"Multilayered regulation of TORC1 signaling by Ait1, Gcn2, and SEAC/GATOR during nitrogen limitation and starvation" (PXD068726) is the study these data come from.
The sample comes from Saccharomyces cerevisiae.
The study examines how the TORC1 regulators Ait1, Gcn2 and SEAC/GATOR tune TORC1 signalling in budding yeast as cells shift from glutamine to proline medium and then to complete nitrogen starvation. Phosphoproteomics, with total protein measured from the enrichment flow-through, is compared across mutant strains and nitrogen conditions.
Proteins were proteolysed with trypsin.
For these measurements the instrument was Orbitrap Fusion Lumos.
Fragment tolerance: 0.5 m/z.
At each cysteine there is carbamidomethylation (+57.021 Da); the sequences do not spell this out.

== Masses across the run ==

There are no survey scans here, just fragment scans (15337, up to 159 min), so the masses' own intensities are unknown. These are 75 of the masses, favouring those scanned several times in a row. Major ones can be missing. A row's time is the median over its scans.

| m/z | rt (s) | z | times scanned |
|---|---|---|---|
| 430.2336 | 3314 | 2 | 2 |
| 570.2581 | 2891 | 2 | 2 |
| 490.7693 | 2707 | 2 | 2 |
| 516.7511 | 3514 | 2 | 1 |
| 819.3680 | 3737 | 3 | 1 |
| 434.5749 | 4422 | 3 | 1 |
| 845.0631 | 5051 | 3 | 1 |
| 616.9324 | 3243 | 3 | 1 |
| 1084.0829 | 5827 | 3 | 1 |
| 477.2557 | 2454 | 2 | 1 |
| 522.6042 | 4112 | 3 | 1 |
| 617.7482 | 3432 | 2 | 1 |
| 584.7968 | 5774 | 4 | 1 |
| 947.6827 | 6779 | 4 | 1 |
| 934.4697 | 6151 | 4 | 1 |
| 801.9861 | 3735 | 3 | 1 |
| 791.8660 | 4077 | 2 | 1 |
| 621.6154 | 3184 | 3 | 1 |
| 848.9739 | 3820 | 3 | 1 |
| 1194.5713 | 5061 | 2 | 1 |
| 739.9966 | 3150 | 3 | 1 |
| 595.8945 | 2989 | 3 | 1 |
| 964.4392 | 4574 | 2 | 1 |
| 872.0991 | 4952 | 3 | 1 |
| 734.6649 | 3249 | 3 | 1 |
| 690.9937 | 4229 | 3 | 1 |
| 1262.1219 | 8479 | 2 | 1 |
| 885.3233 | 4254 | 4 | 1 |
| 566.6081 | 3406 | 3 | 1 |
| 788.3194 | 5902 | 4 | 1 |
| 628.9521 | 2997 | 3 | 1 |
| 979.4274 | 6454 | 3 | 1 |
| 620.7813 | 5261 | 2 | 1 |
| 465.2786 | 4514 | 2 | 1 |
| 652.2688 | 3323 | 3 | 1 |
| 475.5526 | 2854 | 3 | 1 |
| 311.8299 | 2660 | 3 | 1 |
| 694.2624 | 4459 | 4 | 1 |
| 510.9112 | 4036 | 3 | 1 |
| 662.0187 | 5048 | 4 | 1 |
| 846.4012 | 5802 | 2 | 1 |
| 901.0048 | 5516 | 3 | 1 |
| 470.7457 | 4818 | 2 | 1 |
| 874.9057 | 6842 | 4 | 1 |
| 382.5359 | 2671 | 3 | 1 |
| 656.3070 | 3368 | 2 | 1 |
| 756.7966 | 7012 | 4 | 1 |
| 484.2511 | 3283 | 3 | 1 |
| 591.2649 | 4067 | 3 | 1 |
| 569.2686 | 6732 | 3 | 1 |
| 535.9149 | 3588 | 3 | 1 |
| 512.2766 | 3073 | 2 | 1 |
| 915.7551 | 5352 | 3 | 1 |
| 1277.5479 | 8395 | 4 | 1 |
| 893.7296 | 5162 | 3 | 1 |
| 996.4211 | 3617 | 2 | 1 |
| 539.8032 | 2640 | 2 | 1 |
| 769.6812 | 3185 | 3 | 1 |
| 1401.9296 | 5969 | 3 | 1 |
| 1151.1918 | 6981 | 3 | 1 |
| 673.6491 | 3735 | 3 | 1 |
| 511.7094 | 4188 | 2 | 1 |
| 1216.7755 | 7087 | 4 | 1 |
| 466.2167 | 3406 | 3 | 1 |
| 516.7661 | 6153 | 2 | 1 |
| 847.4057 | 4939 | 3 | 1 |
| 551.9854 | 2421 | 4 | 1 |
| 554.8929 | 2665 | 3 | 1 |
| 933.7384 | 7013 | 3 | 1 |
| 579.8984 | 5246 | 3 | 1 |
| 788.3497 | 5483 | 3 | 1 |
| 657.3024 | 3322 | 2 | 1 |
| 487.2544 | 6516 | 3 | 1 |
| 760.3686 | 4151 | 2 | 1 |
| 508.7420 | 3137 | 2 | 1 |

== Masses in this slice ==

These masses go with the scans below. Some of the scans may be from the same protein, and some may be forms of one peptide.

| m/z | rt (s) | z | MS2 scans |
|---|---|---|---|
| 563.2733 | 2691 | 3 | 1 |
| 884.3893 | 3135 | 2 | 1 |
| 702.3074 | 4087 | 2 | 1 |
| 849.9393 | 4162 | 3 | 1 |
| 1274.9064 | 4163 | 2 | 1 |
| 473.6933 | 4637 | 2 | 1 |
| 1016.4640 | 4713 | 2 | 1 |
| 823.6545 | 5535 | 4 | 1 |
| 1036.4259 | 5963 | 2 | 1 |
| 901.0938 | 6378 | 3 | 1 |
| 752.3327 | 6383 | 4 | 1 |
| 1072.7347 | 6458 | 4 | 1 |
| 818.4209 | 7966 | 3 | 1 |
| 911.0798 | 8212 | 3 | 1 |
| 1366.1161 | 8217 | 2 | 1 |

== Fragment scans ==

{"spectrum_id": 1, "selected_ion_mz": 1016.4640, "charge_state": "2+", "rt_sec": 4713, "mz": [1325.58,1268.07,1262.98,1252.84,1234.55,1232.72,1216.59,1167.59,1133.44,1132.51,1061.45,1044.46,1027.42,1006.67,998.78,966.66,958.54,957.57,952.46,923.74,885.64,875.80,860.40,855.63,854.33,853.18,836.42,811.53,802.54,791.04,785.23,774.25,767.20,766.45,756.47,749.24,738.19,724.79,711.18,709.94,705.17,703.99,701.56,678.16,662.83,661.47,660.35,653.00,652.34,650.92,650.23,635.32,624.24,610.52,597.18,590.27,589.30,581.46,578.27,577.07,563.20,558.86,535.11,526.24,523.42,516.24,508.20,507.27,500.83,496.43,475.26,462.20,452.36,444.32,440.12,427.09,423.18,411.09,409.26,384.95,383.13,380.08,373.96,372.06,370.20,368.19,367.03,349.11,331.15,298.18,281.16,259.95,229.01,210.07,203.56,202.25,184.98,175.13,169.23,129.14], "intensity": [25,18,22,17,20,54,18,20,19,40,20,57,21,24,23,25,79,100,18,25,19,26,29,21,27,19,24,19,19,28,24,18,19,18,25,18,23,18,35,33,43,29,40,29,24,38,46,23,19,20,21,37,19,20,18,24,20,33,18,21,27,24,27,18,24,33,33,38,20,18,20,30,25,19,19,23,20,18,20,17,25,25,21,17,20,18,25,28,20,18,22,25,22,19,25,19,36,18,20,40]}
Possible sequences:
1. ASS[Phospho]SNNSATSSPSIANSQLK via the M+1 peak [unlikely]
2. ASSS[Phospho]NNSATSSPSIANSQLK via the M+1 peak [unlikely]
3. AS[Phospho]SSNNSATSSPSIANSQLK via the M+1 peak [unlikely]
4. ASSSNNS[Phospho]ATSSPSIANSQLK via the M+1 peak [unlikely]
Source protein: Cell morphogenesis protein PAG1 (TAO3, P40468)
Matched peaks for the first candidate:
- y9, 957.57
- y10, 1044.46
- y12, 1232.72
- y6, 660.35
- y1-18, 129.14
- b7-17, 711.18
- y8, 860.40
- y5, 589.30
- y3-18, 370.20
- y4, 475.26
- b6-17, 624.24
- y13(2+), 652.34
- a3, 298.18

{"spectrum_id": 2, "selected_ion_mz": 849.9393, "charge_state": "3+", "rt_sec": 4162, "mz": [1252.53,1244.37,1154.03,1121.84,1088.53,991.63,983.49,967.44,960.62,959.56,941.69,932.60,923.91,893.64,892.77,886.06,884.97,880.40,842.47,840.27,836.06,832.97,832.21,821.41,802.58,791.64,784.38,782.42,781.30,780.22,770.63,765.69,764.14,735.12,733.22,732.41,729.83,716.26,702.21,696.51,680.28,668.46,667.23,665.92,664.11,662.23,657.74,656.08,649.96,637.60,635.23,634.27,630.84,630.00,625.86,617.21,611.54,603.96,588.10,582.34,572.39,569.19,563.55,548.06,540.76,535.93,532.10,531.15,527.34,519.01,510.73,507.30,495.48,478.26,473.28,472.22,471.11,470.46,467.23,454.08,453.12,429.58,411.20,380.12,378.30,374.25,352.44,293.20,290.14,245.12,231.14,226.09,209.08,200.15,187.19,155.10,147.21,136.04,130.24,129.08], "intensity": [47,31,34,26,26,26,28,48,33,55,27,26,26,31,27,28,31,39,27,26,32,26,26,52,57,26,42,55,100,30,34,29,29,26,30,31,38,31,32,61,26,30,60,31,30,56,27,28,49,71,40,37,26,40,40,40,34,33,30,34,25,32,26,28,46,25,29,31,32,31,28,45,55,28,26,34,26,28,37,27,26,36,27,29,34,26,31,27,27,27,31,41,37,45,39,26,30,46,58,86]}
Possible sequences:
1. ENNNGS[Phospho]DDES[Phospho]DDESVNCEACK [probable]
2. ENNNGSDDES[Phospho]DDES[Phospho]VNCEACK [unlikely]
3. ENNNGS[Phospho]DDESDDES[Phospho]VNCEACK [unlikely]
Source protein: NAD(+) kinase (UTR1, P21373)
Matched peaks for the first candidate:
- y6, 781.30
- y5, 667.23
- y6 13C, 782.42
- y8, 967.44
- y4, 507.30
- b2-18, 226.09
- y7, 880.40
- b10(2+), 611.54
- b4, 472.22
- y3, 378.30
- y1, 147.21
- y11(2+), 664.11
- y2-17, 290.14
- b16-98(2+), 892.77

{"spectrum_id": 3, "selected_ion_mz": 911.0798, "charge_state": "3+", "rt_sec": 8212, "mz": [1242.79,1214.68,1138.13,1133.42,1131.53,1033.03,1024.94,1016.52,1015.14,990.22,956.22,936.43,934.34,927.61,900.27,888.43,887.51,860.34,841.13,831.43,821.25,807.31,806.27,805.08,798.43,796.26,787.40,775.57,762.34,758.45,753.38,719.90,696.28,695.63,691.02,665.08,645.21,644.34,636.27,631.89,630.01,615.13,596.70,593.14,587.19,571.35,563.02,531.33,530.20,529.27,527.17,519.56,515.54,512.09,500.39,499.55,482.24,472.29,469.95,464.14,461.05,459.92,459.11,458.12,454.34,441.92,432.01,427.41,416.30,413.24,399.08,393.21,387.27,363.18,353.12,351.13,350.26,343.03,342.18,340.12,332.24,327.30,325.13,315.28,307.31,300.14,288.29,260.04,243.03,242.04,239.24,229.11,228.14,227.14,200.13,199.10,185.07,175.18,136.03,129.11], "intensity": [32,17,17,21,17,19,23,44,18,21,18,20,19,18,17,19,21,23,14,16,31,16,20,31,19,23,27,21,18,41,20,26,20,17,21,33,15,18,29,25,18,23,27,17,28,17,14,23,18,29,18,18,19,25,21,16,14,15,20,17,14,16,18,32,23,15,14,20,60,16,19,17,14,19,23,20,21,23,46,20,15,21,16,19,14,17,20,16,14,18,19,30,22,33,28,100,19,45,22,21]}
Possible sequences:
1. LIDAYGGDLELSGDT[Phospho]DEENDIQLR [possible]
2. LIDAYGGDLELS[Phospho]GDTDEENDIQLR [possible]
Source protein: Ubiquitin ligase complex F-box protein UFO1 (UFO1, Q04511)
Matched peaks for the first candidate:
- a2, 199.10
- y3, 416.30
- b3, 342.18
- y1, 175.18
- y8, 1016.52
- y6, 758.45
- b2, 227.14
- y4, 529.27
- b8-18, 787.40
- imm Y, 136.03
- y7, 887.51
- y2, 288.29
- y5, 644.34
- y9, 1131.53
- b4, 413.24

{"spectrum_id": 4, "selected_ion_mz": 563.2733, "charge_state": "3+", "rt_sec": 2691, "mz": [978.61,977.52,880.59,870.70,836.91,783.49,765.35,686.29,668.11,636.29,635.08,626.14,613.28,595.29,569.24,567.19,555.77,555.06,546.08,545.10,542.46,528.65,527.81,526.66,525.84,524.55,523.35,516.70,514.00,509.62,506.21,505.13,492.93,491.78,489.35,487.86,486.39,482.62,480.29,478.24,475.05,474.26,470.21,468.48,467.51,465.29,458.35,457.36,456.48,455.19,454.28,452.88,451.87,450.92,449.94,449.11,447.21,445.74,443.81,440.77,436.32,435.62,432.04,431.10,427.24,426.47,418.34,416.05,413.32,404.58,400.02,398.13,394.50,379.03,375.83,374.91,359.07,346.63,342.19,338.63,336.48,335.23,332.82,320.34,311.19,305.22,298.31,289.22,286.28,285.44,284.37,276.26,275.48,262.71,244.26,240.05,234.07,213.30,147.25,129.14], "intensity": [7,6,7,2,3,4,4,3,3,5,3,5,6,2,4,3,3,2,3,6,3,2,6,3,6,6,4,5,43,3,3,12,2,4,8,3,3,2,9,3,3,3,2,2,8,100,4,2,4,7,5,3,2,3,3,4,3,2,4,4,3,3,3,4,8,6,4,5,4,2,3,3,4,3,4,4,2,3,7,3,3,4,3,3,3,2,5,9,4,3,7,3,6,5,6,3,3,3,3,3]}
Possible sequences:
1. RKS[Phospho]STAPDEISTSTK [possible]
2. RKSST[Phospho]APDEISTSTK [unlikely]
3. RKSS[Phospho]TAPDEISTSTK [unlikely]
Source protein: Polyphosphatidylinositol phosphatase INP52 (INP52, P50942)
Matched peaks for the first candidate:
- y5-18, 505.13
- y9-18(2+), 480.29
- y9, 977.52
- y6, 636.29
- y7, 765.35
- y5, 523.35
- y3, 335.23
- y4, 436.32

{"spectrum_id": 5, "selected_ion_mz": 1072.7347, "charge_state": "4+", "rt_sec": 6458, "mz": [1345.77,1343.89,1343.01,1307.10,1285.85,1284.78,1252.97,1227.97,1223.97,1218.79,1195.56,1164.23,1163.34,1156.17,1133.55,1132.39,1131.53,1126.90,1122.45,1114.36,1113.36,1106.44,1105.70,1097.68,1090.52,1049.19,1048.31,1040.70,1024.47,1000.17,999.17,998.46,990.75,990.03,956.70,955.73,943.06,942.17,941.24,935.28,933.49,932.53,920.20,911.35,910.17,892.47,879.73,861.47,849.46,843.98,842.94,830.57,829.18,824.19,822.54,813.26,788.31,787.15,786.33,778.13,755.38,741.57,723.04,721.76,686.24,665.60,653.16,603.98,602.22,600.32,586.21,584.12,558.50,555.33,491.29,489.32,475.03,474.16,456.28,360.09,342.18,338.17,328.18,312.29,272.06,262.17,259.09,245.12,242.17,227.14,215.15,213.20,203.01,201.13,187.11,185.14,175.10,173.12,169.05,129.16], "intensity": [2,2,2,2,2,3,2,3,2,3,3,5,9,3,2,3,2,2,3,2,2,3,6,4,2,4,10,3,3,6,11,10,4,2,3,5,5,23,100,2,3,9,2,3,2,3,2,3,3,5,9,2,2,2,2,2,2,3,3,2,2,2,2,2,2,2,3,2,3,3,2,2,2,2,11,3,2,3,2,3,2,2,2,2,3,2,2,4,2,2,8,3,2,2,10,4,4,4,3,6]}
Possible sequences: no peptide assigned

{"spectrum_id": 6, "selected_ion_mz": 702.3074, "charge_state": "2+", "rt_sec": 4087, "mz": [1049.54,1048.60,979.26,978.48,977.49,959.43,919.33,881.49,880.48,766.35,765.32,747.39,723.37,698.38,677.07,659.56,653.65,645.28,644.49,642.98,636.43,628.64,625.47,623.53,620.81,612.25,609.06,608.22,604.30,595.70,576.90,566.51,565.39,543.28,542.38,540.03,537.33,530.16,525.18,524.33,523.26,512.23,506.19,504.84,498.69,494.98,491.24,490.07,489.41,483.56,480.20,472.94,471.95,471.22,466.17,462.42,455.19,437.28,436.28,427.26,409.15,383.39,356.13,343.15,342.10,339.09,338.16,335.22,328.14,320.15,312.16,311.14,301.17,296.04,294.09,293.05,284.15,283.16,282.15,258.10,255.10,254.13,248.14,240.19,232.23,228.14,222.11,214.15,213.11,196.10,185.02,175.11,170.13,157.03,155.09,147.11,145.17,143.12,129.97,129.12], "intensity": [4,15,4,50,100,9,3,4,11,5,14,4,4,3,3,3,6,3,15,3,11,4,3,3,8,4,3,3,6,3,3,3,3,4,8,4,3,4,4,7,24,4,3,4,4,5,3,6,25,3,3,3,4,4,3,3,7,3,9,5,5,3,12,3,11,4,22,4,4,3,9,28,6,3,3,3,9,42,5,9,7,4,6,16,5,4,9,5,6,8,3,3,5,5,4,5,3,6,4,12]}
Possible sequences:
1. SS[Phospho]TAPDEISTSTK [possible]
2. S[Phospho]STAPDEISTSTK [possible]
3. SST[Phospho]APDEISTSTK [unlikely]
Source protein: Polyphosphatidylinositol phosphatase INP52 (INP52, P50942)
Matched peaks for the first candidate:
- y9, 977.49
- y9 13C, 978.48
- y9(2+), 489.41
- y5, 523.26
- b3-18, 338.16
- y10, 1048.60
- y7, 765.32
- y1-18, 129.12
- b3, 356.13
- y8, 880.48
- y6, 636.43
- b3-98, 258.10
- y4, 436.28
- y9-18, 959.43
- b2, 255.10
- y2, 248.14
- b4, 427.26
- y7 13C, 766.35
- b4-18, 409.15
- b2-98, 157.03
- y1, 147.11
- a3, 328.14
- y3, 335.22
- y7-18, 747.39
- y10 13C, 1049.54
- y4 13C, 437.28

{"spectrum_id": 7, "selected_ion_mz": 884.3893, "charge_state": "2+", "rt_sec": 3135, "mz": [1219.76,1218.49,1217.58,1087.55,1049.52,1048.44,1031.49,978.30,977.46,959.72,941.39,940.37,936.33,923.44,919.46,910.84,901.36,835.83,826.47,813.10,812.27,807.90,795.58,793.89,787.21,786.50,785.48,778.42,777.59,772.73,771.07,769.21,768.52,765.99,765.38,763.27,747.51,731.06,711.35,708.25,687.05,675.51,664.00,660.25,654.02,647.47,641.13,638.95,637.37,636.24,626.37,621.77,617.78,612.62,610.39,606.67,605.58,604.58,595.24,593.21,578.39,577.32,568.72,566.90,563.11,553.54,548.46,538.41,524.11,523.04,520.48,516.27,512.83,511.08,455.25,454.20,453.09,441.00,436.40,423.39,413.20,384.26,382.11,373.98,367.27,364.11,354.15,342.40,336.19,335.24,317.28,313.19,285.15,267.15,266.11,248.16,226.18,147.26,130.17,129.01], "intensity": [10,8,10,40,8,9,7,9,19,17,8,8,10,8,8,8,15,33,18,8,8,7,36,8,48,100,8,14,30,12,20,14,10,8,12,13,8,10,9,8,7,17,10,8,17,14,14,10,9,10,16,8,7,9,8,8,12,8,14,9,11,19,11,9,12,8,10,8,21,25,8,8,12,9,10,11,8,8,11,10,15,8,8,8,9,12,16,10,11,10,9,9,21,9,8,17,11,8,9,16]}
Possible sequences:
1. RKS[Phospho]ST[Phospho]APDEISTSTK [possible]
2. RKS[Phospho]S[Phospho]TAPDEISTSTK [possible]
3. RKSS[Phospho]T[Phospho]APDEISTSTK [unlikely]
Source protein: Polyphosphatidylinositol phosphatase INP52 (INP52, P50942)
Matched peaks for the first candidate:
- p-98(2+), 835.83
- b2, 285.15
- y9, 977.46
- y2, 248.16
- b3-98, 354.15
- a1 or y1-18, 129.01
- a6, 763.27
- y7, 765.38
- y4, 436.40
- y6, 636.24
- y3, 335.24
- y9 13C, 978.30
- b2-18, 267.15
- y10, 1048.44
- y1, 147.26
- y7-18, 747.51
- y10-17, 1031.49
- b11-98(2+), 617.78

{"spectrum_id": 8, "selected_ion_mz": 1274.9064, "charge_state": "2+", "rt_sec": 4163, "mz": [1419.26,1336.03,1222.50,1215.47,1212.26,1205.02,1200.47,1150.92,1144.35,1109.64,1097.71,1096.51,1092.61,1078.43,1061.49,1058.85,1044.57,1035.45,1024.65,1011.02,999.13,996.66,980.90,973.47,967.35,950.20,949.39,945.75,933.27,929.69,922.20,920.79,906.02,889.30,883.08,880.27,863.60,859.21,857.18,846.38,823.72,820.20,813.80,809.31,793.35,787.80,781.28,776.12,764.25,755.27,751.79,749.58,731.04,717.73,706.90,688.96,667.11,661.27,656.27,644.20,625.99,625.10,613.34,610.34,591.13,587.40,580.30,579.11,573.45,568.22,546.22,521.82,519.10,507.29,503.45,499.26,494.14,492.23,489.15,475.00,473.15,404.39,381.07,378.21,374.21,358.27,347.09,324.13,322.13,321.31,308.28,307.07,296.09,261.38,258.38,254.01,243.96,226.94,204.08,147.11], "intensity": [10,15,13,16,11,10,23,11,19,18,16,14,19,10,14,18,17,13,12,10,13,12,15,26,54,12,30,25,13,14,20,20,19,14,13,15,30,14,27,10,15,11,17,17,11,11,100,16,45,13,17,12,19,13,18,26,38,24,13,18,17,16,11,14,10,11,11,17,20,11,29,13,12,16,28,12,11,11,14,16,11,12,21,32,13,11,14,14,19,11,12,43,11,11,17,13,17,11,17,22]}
Possible sequences:
1. ENNNGS[Phospho]DDES[Phospho]DDESVNCEACK via the M+1 peak [probable]
2. ENNNGSDDES[Phospho]DDES[Phospho]VNCEACK via the M+1 peak [unlikely]
Source protein: NAD(+) kinase (UTR1, P21373)
Matched peaks for the first candidate:
- y6, 781.28
- y8, 967.35
- y6-17, 764.25
- y2, 307.07
- y5, 667.11
- y3, 378.21
- y8-18, 949.39
- y1, 147.11
- b2, 243.96
- y4, 507.29
- y7, 880.27
- y9, 1096.51
- y4-18, 489.15
- y8-18 13C, 950.20
- b2-17, 226.94
- y9-18, 1078.43

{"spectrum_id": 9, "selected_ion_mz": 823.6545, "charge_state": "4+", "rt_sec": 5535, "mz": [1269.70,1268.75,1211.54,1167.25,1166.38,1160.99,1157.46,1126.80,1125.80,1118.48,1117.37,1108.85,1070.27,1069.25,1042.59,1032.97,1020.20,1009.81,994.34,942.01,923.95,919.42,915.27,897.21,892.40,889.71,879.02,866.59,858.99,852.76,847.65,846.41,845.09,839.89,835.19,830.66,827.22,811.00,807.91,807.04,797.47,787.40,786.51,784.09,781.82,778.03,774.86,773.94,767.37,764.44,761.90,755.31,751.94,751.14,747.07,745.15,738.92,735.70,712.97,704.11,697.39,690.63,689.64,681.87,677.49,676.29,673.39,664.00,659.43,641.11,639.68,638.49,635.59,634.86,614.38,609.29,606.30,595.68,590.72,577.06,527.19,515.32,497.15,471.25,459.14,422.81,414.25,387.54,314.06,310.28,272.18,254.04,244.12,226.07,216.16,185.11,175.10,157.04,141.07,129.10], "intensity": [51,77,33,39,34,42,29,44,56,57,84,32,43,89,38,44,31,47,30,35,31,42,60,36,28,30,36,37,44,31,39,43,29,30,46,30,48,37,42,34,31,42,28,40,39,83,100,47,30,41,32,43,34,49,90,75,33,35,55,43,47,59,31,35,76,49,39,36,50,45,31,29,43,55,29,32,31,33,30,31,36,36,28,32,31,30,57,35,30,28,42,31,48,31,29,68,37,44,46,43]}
Possible sequences: none found

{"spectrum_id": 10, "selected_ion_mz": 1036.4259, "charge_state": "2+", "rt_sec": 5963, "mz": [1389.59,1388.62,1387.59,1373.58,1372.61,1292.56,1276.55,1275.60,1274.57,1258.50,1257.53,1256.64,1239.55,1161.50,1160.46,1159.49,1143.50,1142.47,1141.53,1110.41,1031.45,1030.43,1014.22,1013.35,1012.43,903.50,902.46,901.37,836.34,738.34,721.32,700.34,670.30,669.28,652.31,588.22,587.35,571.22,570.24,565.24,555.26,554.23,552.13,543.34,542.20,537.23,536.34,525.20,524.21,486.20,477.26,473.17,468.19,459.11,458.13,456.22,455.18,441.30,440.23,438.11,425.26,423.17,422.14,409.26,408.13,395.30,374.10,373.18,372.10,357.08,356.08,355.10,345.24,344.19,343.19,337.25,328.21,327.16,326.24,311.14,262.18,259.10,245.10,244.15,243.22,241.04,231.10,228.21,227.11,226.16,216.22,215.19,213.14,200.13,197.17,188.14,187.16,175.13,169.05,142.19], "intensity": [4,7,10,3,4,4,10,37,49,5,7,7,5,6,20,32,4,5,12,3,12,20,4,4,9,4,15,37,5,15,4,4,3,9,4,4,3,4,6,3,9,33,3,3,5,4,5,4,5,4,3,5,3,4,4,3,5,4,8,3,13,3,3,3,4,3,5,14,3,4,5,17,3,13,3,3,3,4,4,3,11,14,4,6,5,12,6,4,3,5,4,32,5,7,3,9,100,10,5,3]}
Possible sequences: unknown

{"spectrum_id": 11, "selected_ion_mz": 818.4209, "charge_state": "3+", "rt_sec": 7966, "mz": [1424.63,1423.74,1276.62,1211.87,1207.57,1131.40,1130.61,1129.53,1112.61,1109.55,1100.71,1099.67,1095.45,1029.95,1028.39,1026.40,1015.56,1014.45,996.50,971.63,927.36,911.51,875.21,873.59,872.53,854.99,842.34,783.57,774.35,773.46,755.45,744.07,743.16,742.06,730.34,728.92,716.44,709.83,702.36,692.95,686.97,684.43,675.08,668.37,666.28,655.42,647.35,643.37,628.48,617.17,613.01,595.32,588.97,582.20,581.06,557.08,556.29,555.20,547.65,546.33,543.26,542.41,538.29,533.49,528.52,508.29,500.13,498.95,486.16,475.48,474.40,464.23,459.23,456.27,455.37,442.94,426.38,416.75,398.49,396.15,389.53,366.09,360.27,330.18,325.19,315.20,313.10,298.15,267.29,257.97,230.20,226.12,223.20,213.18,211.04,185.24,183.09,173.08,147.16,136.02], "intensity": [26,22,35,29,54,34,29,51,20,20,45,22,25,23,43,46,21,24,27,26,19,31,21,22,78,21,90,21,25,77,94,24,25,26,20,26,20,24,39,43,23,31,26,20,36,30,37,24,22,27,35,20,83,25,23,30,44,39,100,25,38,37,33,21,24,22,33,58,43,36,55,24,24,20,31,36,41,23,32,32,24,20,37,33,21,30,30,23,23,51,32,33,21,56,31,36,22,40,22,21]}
Possible sequences:
1. RTQS[Phospho]TQENSLQEVVAIDTLLK [possible]
2. RTQST[Phospho]QENSLQEVVAIDTLLK [unlikely]
3. RT[Phospho]QSTQENSLQEVVAIDTLLK [unlikely]
Source protein: Protein SRL3 (SRL3, P36167)
Matched peaks for the first candidate:
- y8, 872.53
- y7, 773.46
- y4, 474.40
- b2, 257.97
- y10, 1100.71
- b5-98, 556.29
- b12-98(2+), 692.95
- y6, 702.36
- a2, 230.20
- b7, 911.51
- y9, 971.63
- b12(2+), 742.06
- y7 13C, 774.35
- b9-17, 1095.45
- b8-98(2+), 464.23
- b9-98, 1014.45
- b11-98(2+), 628.48
- y1, 147.16
- y8 13C, 873.59
- b11-18(2+), 668.37
- b9, 1112.61
- b8-98, 927.36

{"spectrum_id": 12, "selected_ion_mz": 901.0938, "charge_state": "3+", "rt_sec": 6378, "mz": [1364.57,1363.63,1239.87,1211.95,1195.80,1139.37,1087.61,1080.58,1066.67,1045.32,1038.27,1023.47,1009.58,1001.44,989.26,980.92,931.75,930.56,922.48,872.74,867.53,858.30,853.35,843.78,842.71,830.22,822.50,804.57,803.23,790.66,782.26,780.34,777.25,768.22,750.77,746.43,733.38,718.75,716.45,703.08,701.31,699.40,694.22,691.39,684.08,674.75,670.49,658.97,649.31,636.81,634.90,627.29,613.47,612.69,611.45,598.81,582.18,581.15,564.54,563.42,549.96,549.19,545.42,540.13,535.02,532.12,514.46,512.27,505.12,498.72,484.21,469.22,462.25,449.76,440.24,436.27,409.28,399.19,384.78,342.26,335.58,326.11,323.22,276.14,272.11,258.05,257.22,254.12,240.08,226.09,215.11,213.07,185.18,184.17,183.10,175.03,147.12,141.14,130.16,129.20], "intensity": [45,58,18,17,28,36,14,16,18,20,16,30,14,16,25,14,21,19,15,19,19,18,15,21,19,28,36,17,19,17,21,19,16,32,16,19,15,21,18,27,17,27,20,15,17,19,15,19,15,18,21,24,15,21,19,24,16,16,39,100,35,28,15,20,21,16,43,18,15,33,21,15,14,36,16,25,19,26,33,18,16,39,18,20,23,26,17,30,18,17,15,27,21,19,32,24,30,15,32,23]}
Possible sequences:
1. RPS[Phospho]LPHIDEVIPQDSNPANYSDR via the M+1 peak [confident]
Source protein: Putative transcriptional activator MSA2 (MSA2, P36157)
Matched peaks:
- b9(2+), 563.42
- y12, 1363.63
- y12 13C, 1364.57
- b9-98(2+), 514.46
- y7, 822.50
- b8-98(2+), 449.76
- b8(2+), 498.72
- b6(2+), 384.78
- b6, 768.22
- y9, 1023.47
- b2, 254.12
- b4-98, 436.27
- y1, 175.03
- a1, 129.20
- y2-18, 272.11
- y4, 540.13
- b3-98, 323.22
- b14-98(2+), 790.66
- a2, 226.09
- b6-98, 670.49

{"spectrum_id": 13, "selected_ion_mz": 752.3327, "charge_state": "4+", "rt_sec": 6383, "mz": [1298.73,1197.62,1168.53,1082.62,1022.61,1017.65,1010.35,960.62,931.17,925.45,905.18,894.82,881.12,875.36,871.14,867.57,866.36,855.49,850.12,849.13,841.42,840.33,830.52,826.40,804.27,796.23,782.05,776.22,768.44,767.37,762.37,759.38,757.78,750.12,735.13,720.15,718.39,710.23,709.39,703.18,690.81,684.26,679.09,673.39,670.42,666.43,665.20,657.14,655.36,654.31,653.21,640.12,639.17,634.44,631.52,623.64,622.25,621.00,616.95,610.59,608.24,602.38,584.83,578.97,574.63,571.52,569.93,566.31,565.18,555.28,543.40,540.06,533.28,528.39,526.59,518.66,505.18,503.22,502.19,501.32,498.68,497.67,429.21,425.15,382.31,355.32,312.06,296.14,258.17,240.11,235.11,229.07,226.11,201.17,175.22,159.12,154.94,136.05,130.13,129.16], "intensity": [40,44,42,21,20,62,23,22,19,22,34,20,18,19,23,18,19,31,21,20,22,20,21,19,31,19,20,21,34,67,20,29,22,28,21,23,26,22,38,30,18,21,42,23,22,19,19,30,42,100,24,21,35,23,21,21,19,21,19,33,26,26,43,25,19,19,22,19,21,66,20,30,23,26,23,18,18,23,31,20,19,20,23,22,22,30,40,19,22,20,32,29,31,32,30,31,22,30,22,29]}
Possible sequences:
1. VES[Phospho]DEDFAPQEFPHTDTDVIVNEHR [confident]
Source protein: CDP-diacylglycerol--serine O-phosphatidyltransferase (CHO1, P08456)
Matched peaks:
- y5, 654.31
- y6, 767.37
- y4, 555.28
- y17(2+), 1017.65
- y10, 1197.62
- y17(3+), 679.09
- y5 13C, 655.36
- y2, 312.06
- y11, 1298.73
- y6 13C, 768.44
- y15(2+), 905.18
- a2, 201.17
- b7-98, 804.27
- y1, 175.22
- b2, 229.07
- y12(2+), 718.39
- y9, 1082.62
- y14(2+), 840.33
- b5-18, 622.25
- b8-98, 875.36
- y7, 866.36

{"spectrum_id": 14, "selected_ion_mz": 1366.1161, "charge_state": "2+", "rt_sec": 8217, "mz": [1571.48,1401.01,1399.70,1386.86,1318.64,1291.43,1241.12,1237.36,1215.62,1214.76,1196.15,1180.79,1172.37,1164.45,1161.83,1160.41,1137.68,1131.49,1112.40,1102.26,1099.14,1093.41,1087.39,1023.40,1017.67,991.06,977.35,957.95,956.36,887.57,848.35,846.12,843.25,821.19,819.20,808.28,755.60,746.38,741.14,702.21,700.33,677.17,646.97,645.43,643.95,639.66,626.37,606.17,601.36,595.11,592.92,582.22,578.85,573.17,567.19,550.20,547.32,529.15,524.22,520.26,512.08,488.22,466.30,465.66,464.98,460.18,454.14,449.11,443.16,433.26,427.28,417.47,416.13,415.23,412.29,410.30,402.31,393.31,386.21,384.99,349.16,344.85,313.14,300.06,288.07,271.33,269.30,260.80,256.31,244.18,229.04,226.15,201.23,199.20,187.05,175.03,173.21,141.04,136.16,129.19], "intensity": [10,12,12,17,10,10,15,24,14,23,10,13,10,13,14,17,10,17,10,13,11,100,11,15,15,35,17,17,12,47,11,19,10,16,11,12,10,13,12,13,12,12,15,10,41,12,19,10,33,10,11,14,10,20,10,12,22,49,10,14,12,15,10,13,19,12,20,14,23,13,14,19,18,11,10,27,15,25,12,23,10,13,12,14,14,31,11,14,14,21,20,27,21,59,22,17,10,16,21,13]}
Possible sequences:
1. LIDAYGGDLELSGDT[Phospho]DEENDIQLR [likely]
2. LIDAYGGDLELS[Phospho]GDTDEENDIQLR [unlikely]
Source protein: Ubiquitin ligase complex F-box protein UFO1 (UFO1, Q04511)
Matched peaks for the first candidate:
- a2, 199.20
- y4, 529.15
- y7, 887.57
- y5, 643.95
- y3, 416.13
- y1, 175.03
- y9, 1131.49
- b11, 1160.41
- y2, 288.07
- y13, 1571.48

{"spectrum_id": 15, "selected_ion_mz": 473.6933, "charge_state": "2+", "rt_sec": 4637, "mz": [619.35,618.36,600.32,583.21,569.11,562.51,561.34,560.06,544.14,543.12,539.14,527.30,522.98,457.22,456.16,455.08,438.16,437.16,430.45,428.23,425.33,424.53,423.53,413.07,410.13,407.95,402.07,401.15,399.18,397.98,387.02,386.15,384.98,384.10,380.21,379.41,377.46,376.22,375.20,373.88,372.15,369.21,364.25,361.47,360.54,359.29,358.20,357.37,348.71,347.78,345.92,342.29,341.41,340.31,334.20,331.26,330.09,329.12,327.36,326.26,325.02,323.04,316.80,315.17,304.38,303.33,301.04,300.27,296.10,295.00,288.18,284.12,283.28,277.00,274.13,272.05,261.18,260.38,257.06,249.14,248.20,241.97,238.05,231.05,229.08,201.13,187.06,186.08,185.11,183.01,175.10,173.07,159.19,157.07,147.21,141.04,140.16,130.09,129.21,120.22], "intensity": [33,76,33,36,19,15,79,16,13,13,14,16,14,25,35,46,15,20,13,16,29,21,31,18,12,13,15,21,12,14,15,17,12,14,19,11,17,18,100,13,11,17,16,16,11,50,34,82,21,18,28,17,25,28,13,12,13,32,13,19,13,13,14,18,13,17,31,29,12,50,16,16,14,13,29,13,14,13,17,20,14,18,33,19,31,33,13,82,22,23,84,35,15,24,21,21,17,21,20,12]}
Possible sequences: unassigned

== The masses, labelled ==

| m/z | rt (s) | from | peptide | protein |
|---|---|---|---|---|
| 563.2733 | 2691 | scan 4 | RKS[Phospho]STAPDEISTSTK (site uncertain) | INP52 |
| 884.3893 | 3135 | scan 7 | RKS[Phospho]ST[Phospho]APDEISTSTK (site uncertain) | INP52 |
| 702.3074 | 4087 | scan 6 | SS[Phospho]TAPDEISTSTK (site uncertain) | INP52 |
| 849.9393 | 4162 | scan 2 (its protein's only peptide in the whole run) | ENNNGS[Phospho]DDES[Phospho]DDESVNCEACK (site uncertain) | UTR1 (rests on one peptide) |
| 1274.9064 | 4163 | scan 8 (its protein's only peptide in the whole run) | ENNNGS[Phospho]DDES[Phospho]DDESVNCEACK via the M+1 peak (site uncertain) | UTR1 (rests on one peptide) |
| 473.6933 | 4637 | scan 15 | no label | - |
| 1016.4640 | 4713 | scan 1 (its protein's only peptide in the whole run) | ASS[Phospho]SNNSATSSPSIANSQLK via the M+1 peak (site uncertain) | TAO3 (rests on one peptide) |
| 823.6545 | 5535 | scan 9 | no label | - |
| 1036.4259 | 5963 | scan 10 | no label | - |
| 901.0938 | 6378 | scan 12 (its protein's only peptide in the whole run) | RPS[Phospho]LPHIDEVIPQDSNPANYSDR via the M+1 peak | MSA2 (rests on one peptide) |
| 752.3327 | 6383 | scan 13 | VES[Phospho]DEDFAPQEFPHTDTDVIVNEHR | CHO1 |
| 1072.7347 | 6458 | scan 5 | no label | - |
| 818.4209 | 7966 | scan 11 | RTQS[Phospho]TQENSLQEVVAIDTLLK (site uncertain) | SRL3 |
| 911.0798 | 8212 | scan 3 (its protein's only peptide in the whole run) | LIDAYGGDLELSGDT[Phospho]DEENDIQLR (site uncertain) | UFO1 (rests on one peptide) |
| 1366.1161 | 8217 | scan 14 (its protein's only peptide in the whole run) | LIDAYGGDLELSGDT[Phospho]DEENDIQLR (site uncertain) | UFO1 (rests on one peptide) |

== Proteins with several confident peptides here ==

- Scans 4, 6 and 7: 2 peptides of Polyphosphatidylinositol phosphatase INP52 (INP52, P50942). These scans cover residues 1079-1093 of its 1183 residues.